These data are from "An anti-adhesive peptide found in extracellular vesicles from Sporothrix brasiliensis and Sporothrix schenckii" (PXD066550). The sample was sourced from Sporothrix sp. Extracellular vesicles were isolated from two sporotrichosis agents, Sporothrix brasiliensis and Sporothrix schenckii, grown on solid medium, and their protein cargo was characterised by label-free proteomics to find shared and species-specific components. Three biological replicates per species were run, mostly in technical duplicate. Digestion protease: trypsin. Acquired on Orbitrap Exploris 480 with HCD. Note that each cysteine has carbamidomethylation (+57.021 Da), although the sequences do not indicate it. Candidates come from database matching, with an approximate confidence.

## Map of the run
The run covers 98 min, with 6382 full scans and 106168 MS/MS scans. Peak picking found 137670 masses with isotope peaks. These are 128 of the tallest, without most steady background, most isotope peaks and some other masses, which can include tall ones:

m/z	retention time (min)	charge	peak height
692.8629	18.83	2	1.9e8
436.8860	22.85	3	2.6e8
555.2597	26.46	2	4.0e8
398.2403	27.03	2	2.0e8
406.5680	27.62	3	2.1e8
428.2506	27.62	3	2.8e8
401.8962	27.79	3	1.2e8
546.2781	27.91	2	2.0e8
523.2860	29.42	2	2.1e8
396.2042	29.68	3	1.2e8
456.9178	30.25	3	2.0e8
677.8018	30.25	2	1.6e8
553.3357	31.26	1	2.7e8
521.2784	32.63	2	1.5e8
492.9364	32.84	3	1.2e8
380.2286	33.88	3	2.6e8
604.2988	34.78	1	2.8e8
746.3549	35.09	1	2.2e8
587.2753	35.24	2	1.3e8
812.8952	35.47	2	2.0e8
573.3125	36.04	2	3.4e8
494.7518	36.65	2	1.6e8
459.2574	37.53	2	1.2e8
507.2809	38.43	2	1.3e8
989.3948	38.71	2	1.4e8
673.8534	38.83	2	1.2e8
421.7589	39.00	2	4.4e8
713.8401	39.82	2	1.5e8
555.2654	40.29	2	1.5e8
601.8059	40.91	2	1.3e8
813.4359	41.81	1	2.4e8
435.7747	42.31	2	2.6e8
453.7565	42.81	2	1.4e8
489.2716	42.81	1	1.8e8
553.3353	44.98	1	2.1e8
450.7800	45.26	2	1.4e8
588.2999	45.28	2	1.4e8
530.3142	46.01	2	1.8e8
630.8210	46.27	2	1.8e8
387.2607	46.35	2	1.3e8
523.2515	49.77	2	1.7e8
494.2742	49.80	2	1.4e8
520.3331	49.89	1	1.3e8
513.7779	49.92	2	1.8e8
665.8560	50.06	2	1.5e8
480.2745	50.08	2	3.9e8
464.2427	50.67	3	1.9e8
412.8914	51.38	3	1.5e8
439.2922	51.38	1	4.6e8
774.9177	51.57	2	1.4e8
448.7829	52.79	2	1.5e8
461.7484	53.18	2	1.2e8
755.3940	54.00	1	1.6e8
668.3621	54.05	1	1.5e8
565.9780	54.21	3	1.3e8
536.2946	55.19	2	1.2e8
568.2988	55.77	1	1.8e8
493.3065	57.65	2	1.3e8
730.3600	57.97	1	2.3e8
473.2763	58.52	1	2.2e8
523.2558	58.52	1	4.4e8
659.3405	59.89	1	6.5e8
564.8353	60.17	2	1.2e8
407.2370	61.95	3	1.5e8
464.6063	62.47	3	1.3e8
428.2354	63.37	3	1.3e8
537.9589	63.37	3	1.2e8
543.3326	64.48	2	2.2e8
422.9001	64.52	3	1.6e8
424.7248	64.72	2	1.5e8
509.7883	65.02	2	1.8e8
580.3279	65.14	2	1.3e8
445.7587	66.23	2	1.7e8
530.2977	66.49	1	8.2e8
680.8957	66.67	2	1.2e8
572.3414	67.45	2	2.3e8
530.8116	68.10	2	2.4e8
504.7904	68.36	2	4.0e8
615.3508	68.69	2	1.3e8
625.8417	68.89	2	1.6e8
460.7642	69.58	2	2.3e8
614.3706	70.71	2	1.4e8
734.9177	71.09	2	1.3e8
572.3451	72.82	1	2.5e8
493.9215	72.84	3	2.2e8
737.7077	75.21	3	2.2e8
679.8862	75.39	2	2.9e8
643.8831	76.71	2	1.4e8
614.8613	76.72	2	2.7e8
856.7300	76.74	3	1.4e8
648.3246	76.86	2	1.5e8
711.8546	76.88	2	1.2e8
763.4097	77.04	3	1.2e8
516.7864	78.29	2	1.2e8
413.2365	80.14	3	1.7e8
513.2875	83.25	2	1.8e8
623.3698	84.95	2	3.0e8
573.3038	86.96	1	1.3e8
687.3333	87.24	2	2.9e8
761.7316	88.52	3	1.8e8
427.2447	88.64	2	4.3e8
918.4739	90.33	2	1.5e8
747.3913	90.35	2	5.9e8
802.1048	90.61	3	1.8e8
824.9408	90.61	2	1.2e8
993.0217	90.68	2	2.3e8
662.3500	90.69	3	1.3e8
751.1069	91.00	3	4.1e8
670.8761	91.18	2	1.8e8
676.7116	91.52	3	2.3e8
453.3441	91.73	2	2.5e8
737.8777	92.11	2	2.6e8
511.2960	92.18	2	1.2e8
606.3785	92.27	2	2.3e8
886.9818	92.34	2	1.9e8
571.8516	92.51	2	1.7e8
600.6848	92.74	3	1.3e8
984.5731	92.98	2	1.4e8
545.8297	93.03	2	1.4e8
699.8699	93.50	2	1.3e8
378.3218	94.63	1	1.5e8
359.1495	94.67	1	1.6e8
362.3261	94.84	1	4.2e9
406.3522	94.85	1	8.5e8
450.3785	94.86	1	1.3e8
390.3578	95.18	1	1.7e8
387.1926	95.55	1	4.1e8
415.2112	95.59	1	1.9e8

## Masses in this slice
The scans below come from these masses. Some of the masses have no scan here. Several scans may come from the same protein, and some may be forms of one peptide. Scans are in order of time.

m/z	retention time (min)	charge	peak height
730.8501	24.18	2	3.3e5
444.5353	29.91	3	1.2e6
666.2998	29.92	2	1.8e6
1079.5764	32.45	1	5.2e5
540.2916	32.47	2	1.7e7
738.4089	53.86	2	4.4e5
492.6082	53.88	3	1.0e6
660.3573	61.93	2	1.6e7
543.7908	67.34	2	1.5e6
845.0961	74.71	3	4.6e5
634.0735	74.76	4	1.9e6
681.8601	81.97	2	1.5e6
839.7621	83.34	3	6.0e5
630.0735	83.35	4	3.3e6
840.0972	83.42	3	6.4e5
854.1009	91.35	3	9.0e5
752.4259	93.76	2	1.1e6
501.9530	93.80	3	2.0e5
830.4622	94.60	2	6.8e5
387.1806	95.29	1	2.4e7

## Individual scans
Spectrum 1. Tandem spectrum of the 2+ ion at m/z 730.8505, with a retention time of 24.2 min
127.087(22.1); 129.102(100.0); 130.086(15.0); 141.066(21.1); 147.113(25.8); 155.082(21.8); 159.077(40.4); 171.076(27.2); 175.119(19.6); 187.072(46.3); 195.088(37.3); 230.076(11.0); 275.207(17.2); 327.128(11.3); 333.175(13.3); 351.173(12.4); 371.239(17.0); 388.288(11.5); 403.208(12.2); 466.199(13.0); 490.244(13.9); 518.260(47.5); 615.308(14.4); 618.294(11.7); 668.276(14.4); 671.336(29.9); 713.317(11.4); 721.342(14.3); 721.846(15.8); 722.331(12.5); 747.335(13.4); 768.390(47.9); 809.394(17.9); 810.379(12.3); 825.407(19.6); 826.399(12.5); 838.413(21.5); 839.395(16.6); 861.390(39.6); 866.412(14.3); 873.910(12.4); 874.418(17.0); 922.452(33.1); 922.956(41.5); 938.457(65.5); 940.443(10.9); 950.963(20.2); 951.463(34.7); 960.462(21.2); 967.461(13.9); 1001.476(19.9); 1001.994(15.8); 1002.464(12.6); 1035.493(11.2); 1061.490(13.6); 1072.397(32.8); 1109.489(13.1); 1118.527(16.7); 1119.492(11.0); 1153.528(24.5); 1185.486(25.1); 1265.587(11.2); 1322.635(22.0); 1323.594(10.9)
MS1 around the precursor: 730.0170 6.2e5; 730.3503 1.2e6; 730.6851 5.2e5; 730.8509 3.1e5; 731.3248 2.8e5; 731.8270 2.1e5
Sequences that fit:
1) HGGVDAMSSDDLKK picked at isotope +1: 99%
Annotation: 129.10 = y1-H2O, 130.09 = y1-NH3, 147.11 = y1, 195.09 = b2, 275.21 = y2, 351.17 = b4, 388.29 = y3, 466.20 = b5, 668.28 = b7, 721.34 = precursor-H2O 2+, 721.85 = precursor-NH3 2+, 1072.40 = b11, 1185.49 = b12, 1265.59 = y12, 1322.64 = y13

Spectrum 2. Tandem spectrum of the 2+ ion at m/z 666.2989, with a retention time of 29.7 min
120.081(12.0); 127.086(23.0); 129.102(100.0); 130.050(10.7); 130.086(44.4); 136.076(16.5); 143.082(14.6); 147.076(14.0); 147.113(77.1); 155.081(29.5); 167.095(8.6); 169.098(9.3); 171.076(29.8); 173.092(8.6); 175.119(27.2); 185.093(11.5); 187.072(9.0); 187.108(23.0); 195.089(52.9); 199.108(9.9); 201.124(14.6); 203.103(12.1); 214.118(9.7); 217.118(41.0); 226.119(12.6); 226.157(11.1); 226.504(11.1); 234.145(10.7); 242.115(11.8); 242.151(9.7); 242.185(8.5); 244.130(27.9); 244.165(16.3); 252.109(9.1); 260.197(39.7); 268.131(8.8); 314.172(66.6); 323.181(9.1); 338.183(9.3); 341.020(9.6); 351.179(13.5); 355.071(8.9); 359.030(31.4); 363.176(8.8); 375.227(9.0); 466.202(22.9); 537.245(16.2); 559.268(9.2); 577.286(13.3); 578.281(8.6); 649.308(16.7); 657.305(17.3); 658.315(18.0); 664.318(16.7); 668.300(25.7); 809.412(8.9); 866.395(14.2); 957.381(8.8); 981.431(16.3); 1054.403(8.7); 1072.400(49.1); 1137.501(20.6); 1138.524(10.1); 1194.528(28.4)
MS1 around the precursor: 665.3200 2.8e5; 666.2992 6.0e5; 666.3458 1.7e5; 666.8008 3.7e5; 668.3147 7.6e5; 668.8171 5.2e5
Sequences that fit:
1) HGGVDAMSSDDLK: 99%
Annotation: 129.10 = y1-H2O, 130.09 = y1-NH3, 147.11 = y1, 167.10 = a2, 195.09 = b2, 214.12 = GGV internal, 242.19 = y2-H2O, 252.11 = b3, 260.20 = y2, 323.18 = a4, 351.18 = b4, 375.23 = y3, 466.20 = b5, 537.25 = b6, 559.27 = y5-H2O, 577.29 = y5, 657.31 = precursor-H2O 2+, 664.32 = y6, 866.40 = y8, 957.38 = b10, 981.43 = y9, 1054.40 = b11-H2O, 1072.40 = b11, 1137.50 = y11, 1194.53 = y12

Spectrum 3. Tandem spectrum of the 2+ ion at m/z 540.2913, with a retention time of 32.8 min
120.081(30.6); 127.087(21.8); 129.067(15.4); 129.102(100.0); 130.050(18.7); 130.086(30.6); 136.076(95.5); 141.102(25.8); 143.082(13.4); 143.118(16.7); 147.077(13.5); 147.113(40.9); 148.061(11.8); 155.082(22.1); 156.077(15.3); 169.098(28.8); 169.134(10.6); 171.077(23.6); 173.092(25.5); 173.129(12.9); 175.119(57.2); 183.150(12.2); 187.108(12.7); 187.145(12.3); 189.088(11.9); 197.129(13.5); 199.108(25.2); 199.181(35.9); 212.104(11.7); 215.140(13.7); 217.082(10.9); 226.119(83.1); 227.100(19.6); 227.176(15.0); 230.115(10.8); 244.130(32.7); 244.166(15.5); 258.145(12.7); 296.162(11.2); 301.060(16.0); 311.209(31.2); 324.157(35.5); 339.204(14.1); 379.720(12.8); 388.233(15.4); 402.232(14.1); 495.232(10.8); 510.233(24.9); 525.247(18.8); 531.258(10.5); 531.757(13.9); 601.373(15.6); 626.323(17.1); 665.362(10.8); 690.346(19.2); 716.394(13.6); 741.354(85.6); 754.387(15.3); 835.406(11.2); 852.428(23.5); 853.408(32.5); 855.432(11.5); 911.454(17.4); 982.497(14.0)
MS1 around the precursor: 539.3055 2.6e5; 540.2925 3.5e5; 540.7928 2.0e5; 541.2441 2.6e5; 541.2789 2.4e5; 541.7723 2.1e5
Sequences that fit:
1) ILYGGSVNEK: 90%
Annotation: 129.10 = y1-H2O, 130.09 = y1-NH3, 136.08 = Y immonium, 147.11 = y1, 199.18 = a2, 227.18 = b2, 258.15 = y2-H2O, 690.35 = y7, 835.41 = y8-H2O, 853.41 = y8

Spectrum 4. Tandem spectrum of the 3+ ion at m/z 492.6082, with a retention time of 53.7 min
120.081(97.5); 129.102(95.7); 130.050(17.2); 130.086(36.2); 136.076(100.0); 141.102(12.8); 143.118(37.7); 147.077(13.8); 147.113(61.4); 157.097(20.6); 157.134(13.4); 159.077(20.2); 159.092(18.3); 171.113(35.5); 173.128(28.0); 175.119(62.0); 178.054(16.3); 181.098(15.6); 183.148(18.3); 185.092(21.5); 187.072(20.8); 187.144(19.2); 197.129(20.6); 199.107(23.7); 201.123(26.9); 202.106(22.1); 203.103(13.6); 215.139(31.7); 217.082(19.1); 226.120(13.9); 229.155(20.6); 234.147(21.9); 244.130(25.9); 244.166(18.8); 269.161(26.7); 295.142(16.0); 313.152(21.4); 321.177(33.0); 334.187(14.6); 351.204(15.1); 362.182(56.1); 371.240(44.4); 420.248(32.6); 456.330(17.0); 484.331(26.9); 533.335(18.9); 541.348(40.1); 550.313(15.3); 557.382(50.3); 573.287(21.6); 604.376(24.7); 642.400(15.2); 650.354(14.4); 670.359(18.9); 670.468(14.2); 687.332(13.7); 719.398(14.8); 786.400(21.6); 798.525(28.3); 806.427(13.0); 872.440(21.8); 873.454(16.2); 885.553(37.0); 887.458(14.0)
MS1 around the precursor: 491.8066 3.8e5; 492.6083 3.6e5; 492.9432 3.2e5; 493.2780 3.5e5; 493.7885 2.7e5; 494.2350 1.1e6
Sequences that fit:
1) RTLLGESDAIVSSK: 99%
Annotation: 129.10 = y1-H2O, 130.09 = y1-NH3, 147.11 = y1, 234.15 = y2, 321.18 = y3, 351.20 = y7-H2O 2+, 371.24 = b3, 420.25 = y4, 456.33 = a4, 484.33 = b4, 533.34 = y5, 541.35 = b5, 604.38 = y6, 719.40 = y7, 806.43 = y8, 872.44 = b8

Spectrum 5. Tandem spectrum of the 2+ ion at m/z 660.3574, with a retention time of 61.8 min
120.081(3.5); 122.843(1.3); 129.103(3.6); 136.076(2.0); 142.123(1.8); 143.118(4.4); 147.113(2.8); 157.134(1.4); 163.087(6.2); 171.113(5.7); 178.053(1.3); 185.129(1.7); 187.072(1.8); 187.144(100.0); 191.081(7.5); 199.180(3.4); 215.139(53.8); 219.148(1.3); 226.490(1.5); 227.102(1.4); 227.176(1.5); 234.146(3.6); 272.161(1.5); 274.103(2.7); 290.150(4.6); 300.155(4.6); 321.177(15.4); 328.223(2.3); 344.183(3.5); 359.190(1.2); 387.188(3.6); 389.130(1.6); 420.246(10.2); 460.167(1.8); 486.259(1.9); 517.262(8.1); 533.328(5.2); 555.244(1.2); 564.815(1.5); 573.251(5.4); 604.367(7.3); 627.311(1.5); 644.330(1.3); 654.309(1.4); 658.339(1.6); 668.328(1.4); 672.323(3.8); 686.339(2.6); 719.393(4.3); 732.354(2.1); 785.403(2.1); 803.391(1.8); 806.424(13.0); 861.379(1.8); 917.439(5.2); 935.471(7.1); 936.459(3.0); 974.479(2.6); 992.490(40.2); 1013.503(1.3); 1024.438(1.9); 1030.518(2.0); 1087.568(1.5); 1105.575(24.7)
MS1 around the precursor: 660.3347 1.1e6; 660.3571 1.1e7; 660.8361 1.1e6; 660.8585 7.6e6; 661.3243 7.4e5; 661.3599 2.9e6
Compared with scan 4, this peptide measures about 156.10 Da lighter. The peaks in common include scan 4's y1, y2, y3, y4, y5, y6, y7 and y8. Shifted by that mass: that scan's b3 to 215.14 (b2 here), b4 to 328.22 (b3 here).
Sequences that fit:
1) TLLGESDAIVSSK: 99%
Annotation: 129.10 = y1-H2O, 143.12 = LG-CO internal, 147.11 = y1, 157.13 = AI-CO internal, 171.11 = LG internal, 185.13 = AI internal, 187.07 = GE internal, 187.14 = a2, 199.18 = LL-CO internal, 215.14 = b2, 227.18 = LL internal, 234.15 = y2, 274.10 = GES internal, 300.16 = LGE internal, 321.18 = y3, 328.22 = b3, 387.19 = LGES internal, 389.13 = GESD internal, 420.25 = y4, 533.33 = y5, 604.37 = y6, 719.39 = y7, 806.42 = y8, 935.47 = y9, 974.48 = y10-H2O, 992.49 = y10, 1087.57 = y11-H2O, 1105.58 = y11

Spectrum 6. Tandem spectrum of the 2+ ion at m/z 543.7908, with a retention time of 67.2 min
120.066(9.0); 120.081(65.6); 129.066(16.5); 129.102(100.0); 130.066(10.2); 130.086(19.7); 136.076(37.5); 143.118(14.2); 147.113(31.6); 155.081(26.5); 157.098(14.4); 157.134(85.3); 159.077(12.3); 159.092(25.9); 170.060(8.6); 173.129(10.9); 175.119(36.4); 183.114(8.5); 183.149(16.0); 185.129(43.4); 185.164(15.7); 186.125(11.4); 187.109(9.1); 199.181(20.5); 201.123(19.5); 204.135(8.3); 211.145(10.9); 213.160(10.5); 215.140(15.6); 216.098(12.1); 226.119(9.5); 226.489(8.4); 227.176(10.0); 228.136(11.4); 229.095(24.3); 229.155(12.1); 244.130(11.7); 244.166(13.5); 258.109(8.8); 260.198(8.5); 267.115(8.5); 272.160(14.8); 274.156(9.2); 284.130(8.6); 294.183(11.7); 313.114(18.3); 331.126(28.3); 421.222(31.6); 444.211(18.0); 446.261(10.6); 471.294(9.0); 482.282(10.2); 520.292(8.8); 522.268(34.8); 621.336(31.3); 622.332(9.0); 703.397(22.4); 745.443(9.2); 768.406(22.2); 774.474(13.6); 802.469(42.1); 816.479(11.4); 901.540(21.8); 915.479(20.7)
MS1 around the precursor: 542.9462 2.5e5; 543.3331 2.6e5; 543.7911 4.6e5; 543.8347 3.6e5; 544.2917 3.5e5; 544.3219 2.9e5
Sequences that fit:
1) (carb)-KFFVGGNFK: 60%
2) K(carb)FFVGGNFK: 30%
Annotation under the best match: 120.08 = F immonium, 129.10 = y1-H2O, 130.09 = y1-NH3, 147.11 = y1, 229.10 = GGN internal, 274.16 = b4-H2O 2+, 294.18 = y2, 522.27 = y5, 621.34 = y6, 622.33 = b5, 768.41 = y7, 915.48 = y8

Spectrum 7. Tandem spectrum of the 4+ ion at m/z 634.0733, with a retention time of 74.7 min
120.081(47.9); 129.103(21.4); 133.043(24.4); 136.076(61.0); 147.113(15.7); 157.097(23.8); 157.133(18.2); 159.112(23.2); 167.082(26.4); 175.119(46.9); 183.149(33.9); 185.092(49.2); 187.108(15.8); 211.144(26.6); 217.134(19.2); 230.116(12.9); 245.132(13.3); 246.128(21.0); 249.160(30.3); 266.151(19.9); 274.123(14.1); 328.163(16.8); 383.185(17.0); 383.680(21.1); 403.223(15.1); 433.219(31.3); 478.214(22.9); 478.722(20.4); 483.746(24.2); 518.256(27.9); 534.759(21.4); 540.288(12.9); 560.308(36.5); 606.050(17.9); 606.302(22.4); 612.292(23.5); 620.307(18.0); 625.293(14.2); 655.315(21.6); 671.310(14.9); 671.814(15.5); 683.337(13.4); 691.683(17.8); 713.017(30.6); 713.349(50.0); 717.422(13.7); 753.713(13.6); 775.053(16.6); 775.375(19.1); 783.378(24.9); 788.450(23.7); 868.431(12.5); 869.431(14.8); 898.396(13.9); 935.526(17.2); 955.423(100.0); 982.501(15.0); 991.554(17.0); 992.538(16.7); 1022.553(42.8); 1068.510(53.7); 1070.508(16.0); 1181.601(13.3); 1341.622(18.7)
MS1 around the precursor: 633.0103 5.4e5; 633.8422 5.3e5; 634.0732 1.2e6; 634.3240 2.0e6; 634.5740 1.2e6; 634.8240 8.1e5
Sequences that fit:
1) LPSVPRPNM(ox)AICILGDQHDIDR: 99%
Annotation: 133.04 = C(cam) immonium, 175.12 = y1, 183.15 = a2, 211.14 = b2, 328.16 = y5 2+, 383.19 = y6-H2O 2+, 383.68 = y6-NH3 2+, 403.22 = y3, 478.21 = y8 2+, 518.26 = y4, 534.76 = y9 2+, 540.29 = b10 2+, 612.29 = PRPNM(ox) internal, 655.32 = y5, 671.31 = y11 2+, 671.81 = y11 2+ 13C, 713.02 = y18 3+, 713.35 = y18 3+ 13C, 775.05 = y20 3+, 783.38 = y6, 898.40 = y7, 955.42 = y8, 1068.51 = y9, 1181.60 = y10, 1341.62 = y11

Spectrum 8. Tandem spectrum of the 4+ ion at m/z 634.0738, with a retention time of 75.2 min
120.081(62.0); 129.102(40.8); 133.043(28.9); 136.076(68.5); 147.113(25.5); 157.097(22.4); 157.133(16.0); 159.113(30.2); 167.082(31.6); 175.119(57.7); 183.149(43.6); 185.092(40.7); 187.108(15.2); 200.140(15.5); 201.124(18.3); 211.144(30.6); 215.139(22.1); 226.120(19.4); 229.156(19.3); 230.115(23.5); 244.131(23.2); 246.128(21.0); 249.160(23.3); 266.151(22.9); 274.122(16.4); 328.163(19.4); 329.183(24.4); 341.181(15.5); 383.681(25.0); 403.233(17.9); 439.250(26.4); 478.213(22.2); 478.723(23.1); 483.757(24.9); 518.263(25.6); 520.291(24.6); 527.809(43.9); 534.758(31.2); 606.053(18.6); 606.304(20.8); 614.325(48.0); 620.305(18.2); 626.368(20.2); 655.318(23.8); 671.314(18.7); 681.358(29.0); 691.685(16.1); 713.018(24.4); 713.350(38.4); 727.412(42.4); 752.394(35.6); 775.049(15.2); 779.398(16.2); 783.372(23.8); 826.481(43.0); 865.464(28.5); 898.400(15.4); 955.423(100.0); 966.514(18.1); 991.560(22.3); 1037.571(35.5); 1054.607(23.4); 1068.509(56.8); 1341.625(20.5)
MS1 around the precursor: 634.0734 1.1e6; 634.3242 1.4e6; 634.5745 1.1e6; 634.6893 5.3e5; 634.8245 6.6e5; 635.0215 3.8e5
Same precursor as scan 7. Recurring here: that scan's y8, y8 2+, y9, y9 2+, y11, y11 2+, y18 3+ and y20 3+.
Sequences that fit:
1) LPSVPRPNM(ox)AICILGDQHDIDR: 98%
Annotation: 133.04 = C(cam) immonium, 175.12 = y1, 183.15 = a2, 211.14 = b2, 328.16 = y5 2+, 383.68 = y6-NH3 2+, 403.23 = y3, 478.21 = y8 2+, 518.26 = y4, 534.76 = y9 2+, 655.32 = y5, 671.31 = y11 2+, 713.02 = y18 3+, 713.35 = y18 3+ 13C, 775.05 = y20 3+, 783.37 = y6, 898.40 = y7, 955.42 = y8, 1068.51 = y9, 1341.63 = y11

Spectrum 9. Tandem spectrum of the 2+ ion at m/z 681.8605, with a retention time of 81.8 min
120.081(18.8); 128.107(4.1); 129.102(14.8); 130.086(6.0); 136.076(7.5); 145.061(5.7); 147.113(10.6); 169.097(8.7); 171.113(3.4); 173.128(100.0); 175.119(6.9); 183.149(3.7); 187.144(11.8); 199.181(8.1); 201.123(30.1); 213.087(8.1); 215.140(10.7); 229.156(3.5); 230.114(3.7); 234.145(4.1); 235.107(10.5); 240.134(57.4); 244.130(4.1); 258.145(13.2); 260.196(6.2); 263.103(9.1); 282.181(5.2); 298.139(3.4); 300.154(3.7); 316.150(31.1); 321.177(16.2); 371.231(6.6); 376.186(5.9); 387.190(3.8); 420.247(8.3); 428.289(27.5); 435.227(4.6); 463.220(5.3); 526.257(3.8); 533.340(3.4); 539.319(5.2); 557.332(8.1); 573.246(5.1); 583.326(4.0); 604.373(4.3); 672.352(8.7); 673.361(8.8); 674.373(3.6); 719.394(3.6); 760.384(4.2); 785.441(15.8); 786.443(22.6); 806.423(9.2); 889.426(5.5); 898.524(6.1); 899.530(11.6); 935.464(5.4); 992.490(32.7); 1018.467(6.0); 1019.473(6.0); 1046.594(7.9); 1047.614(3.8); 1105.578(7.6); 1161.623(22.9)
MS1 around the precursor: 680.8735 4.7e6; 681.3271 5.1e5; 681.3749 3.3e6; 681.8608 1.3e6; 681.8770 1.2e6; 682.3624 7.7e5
Compared with scan 5, this peptide measures about 43.01 Da heavier. The peaks in common include that scan's y3, y4, y6, y7, y8, y9, y10 and y11. Moved by the same mass: scan 5's b2 to 258.15, b3 to 371.23.
Sequences that fit:
1) (carb)-TLLGESDAIVSSK: 90%
Annotation: 129.10 = y1-H2O, 130.09 = y1-NH3, 145.06 = b1, 147.11 = y1, 234.15 = y2, 240.13 = b2-H2O, 258.15 = b2, 300.15 = LGE internal, 321.18 = y3, 371.23 = b3, 387.19 = LGES internal, 420.25 = y4, 604.37 = y6, 719.39 = y7, 806.42 = y8, 935.46 = y9, 992.49 = y10, 1105.58 = y11

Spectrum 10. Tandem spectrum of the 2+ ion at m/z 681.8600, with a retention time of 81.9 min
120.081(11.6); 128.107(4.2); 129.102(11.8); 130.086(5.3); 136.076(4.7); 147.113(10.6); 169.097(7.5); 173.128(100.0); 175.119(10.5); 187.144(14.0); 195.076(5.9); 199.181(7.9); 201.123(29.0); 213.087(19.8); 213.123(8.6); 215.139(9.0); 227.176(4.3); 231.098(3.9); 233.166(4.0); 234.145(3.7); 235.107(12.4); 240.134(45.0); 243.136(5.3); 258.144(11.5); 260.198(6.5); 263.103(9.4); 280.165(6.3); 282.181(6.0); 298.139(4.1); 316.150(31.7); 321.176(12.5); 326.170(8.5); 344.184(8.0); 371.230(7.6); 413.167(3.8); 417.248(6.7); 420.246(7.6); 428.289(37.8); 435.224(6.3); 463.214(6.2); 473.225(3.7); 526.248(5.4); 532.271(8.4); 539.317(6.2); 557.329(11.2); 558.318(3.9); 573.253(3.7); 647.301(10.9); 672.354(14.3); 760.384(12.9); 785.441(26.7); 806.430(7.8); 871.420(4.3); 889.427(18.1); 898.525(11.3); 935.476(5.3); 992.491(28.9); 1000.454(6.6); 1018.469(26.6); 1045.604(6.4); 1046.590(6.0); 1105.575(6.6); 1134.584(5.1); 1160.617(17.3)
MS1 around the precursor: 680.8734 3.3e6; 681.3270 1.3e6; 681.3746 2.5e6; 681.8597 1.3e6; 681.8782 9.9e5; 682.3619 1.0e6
Same precursor as scan 9 and at about the same time. Recurring here: that scan's y1, y2, y3, y4, y8, y9, y10 and y11.
Sequences that fit:
1) (carb)-TLLGESDAIVSSK: 90%
Annotation: 129.10 = y1-H2O, 130.09 = y1-NH3, 147.11 = y1, 234.15 = y2, 240.13 = b2-H2O, 258.14 = b2, 321.18 = y3, 371.23 = b3, 420.25 = y4, 806.43 = y8, 935.48 = y9, 992.49 = y10, 1105.58 = y11

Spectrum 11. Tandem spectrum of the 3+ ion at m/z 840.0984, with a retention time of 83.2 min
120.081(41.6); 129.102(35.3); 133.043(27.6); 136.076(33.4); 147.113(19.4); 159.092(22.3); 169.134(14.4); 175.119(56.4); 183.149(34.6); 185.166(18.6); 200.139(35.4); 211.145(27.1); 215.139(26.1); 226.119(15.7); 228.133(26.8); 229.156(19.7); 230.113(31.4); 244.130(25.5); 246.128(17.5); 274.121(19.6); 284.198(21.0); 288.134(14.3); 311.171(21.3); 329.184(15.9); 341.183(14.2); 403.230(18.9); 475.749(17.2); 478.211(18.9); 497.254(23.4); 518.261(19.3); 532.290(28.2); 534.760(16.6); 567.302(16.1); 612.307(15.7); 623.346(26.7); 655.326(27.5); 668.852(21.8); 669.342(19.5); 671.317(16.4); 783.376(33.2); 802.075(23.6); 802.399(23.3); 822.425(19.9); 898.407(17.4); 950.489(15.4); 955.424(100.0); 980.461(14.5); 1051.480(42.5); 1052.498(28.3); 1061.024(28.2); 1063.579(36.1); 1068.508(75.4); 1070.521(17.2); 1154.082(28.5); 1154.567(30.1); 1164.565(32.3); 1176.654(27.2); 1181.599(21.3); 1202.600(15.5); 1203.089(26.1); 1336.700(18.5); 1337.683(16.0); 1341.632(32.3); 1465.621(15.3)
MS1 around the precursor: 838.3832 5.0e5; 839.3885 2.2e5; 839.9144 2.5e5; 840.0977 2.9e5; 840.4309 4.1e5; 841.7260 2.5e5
Sequences that fit:
1) LPSVPRPNMAICILGDQHDIDR picked at isotope +1: 99%
Annotation: 133.04 = C(cam) immonium, 175.12 = y1, 183.15 = a2, 211.15 = b2, 246.13 = IC-CO internal, 274.12 = IC internal, 284.20 = ILG internal, 403.23 = y3, 478.21 = y8 2+, 518.26 = y4, 532.29 = b10 2+, 534.76 = y9 2+, 655.33 = y5, 668.85 = b12 2+, 671.32 = y11 2+, 783.38 = y6, 802.08 = y21 3+, 898.41 = y7, 955.42 = y8, 1051.48 = y9-NH3, 1052.50 = y18-NH3 2+, 1061.02 = y18 2+, 1063.58 = b10, 1068.51 = y9, 1154.08 = y20 2+, 1164.57 = y10-NH3, 1176.65 = b11, 1181.60 = y10, 1202.60 = y21 2+, 1336.70 = b12, 1341.63 = y11

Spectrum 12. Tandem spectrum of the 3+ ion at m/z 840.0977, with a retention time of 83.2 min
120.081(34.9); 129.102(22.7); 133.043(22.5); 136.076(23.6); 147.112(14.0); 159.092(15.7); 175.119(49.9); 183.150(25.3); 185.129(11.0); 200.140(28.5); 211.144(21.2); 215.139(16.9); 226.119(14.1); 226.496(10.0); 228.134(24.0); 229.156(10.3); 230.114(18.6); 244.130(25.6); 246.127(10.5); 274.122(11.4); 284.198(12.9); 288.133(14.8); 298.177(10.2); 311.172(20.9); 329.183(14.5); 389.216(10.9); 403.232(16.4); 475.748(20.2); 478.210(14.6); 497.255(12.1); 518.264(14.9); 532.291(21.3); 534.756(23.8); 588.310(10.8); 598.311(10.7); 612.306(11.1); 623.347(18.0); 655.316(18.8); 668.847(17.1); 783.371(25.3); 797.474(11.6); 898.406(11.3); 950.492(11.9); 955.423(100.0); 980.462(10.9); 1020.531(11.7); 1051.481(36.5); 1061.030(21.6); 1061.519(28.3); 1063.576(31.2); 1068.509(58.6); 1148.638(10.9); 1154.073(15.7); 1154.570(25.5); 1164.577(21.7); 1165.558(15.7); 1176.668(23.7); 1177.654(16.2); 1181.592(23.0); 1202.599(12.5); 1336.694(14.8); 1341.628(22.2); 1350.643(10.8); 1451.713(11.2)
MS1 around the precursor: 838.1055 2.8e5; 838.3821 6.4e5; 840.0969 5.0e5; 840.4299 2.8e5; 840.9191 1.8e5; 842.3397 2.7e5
Sequences that fit:
1) LPSVPRPNMAICILGDQHDIDR picked at isotope +1: 99%
Annotation: 133.04 = C(cam) immonium, 175.12 = y1, 183.15 = a2, 185.13 = AI internal, 211.14 = b2, 246.13 = IC-CO internal, 274.12 = IC internal, 284.20 = ILG internal, 298.18 = b3, 403.23 = y3, 478.21 = y8 2+, 518.26 = y4, 532.29 = b10 2+, 534.76 = y9 2+, 655.32 = y5, 668.85 = b12 2+, 783.37 = y6, 898.41 = y7, 955.42 = y8, 1051.48 = y9-NH3, 1061.03 = y18 2+, 1063.58 = b10, 1068.51 = y9, 1154.07 = y20 2+, 1154.57 = y20 2+ 13C, 1164.58 = y10-NH3, 1176.67 = b11, 1181.59 = y10, 1202.60 = y21 2+, 1336.69 = b12, 1341.63 = y11

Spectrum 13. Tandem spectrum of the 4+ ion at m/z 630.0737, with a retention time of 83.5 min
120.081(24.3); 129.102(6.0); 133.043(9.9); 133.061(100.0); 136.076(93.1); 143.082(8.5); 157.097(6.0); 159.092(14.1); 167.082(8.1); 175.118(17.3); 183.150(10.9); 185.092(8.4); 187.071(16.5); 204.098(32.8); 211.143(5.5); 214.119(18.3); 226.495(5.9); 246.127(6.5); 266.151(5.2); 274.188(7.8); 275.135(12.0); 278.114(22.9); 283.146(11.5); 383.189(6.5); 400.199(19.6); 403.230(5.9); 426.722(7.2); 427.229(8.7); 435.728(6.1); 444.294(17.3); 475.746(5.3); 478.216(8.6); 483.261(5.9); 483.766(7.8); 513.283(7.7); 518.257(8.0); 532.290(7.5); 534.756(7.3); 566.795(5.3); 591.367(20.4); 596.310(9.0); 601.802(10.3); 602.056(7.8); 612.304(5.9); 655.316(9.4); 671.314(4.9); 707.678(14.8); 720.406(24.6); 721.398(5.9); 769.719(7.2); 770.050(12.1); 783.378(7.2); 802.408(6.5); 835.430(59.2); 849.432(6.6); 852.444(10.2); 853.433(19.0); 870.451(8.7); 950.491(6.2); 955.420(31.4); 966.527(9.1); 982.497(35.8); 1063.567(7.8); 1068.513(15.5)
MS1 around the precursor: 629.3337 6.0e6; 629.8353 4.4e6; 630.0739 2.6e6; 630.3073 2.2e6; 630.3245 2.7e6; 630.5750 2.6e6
Against scan 7, this peptide measures about 16.00 Da lighter. The peaks in common include scan 7's y4, y5, y6, y8, y8 2+, y9, y9 2+ and y11 2+. Moved by the same mass, divided by the ion's charge: scan 7's b10 2+ to 532.29, y18 3+ to 707.68, y20 3+ to 769.72.
Sequences that fit:
1) LPSVPRPNMAICILGDQHDIDR: 99%
Annotation: 133.04 = C(cam) immonium, 175.12 = y1, 183.15 = a2, 211.14 = b2, 383.19 = y6-H2O 2+, 403.23 = y3, 478.22 = y8 2+, 518.26 = y4, 532.29 = b10 2+, 534.76 = y9 2+, 601.80 = y21 4+, 602.06 = y21 4+ 13C, 655.32 = y5, 671.31 = y11 2+, 707.68 = y18 3+, 769.72 = y20 3+, 770.05 = y20 3+ 13C, 783.38 = y6, 955.42 = y8, 1063.57 = b10, 1068.51 = y9

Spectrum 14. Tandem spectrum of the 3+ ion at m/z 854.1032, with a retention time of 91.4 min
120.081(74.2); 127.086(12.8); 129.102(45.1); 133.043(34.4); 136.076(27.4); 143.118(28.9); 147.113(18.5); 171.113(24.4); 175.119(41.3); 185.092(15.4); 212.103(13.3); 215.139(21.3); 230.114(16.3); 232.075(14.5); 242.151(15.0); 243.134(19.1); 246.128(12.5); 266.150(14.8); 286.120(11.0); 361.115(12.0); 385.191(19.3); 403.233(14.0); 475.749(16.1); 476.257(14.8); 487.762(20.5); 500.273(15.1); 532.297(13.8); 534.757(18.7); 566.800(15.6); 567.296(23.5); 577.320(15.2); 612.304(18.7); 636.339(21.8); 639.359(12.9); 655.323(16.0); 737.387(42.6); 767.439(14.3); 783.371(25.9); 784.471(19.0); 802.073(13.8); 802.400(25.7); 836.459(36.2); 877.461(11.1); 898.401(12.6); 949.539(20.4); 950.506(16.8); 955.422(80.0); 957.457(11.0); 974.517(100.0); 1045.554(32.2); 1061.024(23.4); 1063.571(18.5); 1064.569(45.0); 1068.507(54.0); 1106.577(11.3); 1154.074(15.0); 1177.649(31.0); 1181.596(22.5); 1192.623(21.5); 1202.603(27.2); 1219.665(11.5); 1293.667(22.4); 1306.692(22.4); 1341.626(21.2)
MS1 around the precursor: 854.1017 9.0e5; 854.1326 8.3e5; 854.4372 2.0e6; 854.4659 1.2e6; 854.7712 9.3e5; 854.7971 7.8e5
Against scan 13, the neutral mass is about 43.02 Da heavier. Shared peaks include that scan's y1, y3, y5, y6, y8, y9 and y9 2+. Shifted by that mass: that scan's b10 to 1106.58.
Sequences that fit:
1) (carb)-LPSVPRPNMAICILGDQHDIDR: 85%
2) something else: 15%
Annotation: 129.10 = a1, 133.04 = C(cam) immonium, 175.12 = y1, 403.23 = y3, 534.76 = y9 2+, 655.32 = y5, 783.37 = y6, 802.07 = y21 3+, 898.40 = y7, 955.42 = y8, 1061.02 = y18 2+, 1068.51 = y9, 1106.58 = b10, 1154.07 = y20 2+, 1181.60 = y10, 1202.60 = y21 2+, 1219.67 = b11, 1341.63 = y11

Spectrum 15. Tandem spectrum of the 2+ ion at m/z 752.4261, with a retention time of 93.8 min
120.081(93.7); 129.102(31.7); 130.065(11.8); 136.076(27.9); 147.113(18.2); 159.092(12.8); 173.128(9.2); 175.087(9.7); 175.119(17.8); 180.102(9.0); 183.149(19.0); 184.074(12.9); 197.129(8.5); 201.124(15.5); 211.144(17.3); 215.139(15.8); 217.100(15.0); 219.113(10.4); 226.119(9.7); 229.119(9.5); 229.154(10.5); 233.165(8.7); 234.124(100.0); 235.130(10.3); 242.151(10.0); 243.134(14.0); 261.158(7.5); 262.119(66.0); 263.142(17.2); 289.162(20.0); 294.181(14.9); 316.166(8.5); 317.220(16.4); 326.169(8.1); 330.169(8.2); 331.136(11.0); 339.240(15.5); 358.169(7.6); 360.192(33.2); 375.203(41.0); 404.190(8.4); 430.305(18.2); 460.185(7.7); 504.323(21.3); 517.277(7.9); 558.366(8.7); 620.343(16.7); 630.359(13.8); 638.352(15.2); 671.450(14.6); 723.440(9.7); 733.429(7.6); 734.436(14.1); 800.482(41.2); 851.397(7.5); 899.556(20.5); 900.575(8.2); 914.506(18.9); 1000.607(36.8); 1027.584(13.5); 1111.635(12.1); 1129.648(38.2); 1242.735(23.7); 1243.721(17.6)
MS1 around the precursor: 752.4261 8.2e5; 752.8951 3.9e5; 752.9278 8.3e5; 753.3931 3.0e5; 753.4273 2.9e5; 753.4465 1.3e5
Sequences that fit:
1) NFLETVELQIGLK: 99%
Annotation: 120.08 = F immonium, 129.10 = y1-H2O, 147.11 = y1, 173.13 = TV-CO internal, 201.12 = TV internal, 215.14 = LE-CO internal, 229.12 = VE internal, 234.12 = a2, 242.15 = LQ internal, 243.13 = LE internal, 262.12 = b2, 317.22 = y3, 330.17 = ETV internal, 375.20 = b3, 430.31 = y4, 558.37 = y5, 671.45 = y6, 800.48 = y7, 899.56 = y8, 1000.61 = y9, 1111.64 = y10-H2O, 1129.65 = y10, 1242.74 = y11

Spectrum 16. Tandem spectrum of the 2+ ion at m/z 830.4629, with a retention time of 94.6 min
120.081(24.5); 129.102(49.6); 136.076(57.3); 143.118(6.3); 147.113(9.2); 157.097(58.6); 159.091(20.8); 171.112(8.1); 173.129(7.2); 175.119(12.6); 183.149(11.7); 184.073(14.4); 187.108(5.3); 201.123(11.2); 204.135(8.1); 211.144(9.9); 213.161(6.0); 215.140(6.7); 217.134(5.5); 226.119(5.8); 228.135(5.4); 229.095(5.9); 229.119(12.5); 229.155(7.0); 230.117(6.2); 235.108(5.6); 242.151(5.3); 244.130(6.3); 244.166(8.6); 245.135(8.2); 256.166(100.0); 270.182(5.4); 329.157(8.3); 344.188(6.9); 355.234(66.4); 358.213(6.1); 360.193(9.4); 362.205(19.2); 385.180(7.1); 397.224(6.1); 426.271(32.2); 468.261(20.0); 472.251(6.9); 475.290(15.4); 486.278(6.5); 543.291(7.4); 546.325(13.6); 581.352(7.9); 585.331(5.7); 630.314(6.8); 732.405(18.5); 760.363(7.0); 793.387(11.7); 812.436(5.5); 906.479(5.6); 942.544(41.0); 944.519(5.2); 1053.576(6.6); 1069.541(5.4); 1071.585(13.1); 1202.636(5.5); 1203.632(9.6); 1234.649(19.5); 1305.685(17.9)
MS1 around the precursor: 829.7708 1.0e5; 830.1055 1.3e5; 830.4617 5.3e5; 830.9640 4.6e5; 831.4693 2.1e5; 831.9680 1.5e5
Sequences that fit:
1) (carb)-VVIAYEPIWAIGTGK: 90%
Annotation: 129.10 = y1-H2O, 136.08 = Y immonium, 143.12 = IG-CO internal, 147.11 = y1, 159.09 = W immonium, 171.11 = IG internal, 183.15 = PI-CO internal, 187.11 = y2-NH3, 204.14 = y2, 211.14 = PI internal, 213.16 = VI internal, 235.11 = AY internal, 242.15 = b2, 355.23 = b3, 362.21 = y4, 397.22 = PIW internal, 426.27 = b4, 468.26 = PIWA internal, 475.29 = y5, 546.33 = y6, 732.41 = y7, 942.54 = y9, 1053.58 = y10-H2O, 1071.59 = y10, 1234.65 = y11, 1305.69 = y12

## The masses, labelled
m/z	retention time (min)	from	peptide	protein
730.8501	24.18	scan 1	HGGVDAMSSDDLKK picked at isotope +1	RPL10A
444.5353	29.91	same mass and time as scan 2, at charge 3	HGGVDAMSSDDLK	RPL10A
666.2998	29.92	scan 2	HGGVDAMSSDDLK	RPL10A
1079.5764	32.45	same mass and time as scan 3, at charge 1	ILYGGSVNEK	TPI1
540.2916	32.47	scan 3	ILYGGSVNEK	TPI1
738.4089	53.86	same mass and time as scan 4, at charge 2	RTLLGESDAIVSSK	TPI1
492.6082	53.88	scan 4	RTLLGESDAIVSSK	TPI1
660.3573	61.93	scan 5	TLLGESDAIVSSK	TPI1
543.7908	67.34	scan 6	(carb)-KFFVGGNFK (site uncertain)	TPI1
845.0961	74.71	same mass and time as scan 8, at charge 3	LPSVPRPNM(ox)AICILGDQHDIDR	RPL10A
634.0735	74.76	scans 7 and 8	LPSVPRPNM(ox)AICILGDQHDIDR	RPL10A
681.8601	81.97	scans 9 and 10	(carb)-TLLGESDAIVSSK	TPI1
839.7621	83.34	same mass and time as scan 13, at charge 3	LPSVPRPNMAICILGDQHDIDR	RPL10A
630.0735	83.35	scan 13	LPSVPRPNMAICILGDQHDIDR	RPL10A
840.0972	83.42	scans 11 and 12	LPSVPRPNMAICILGDQHDIDR picked at isotope +1	RPL10A
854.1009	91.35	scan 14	(carb)-LPSVPRPNMAICILGDQHDIDR	RPL10A
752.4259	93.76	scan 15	NFLETVELQIGLK	RPL10A
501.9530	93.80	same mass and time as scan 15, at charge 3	NFLETVELQIGLK	RPL10A
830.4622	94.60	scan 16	(carb)-VVIAYEPIWAIGTGK	TPI1
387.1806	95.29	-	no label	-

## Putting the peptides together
- Scans 1, 2, 7, 8, 11, 12, 13, 14 and 15: 4 peptides of Ribosomal protein (RPL10A, A0ABP0AR91, Sporothrix eucalyptigena). These scans cover residues 27-39, 55-76 and 79-92 of its 217 residues.
- Scans 3, 4, 5, 6, 9, 10 and 16: 5 peptides of Triosephosphate isomerase (TPI1, A0ABP0BWZ0, Sporothrix eucalyptigena). These scans cover residues 5-13, 99-112, 164-178 and 210-219 of its 252 residues.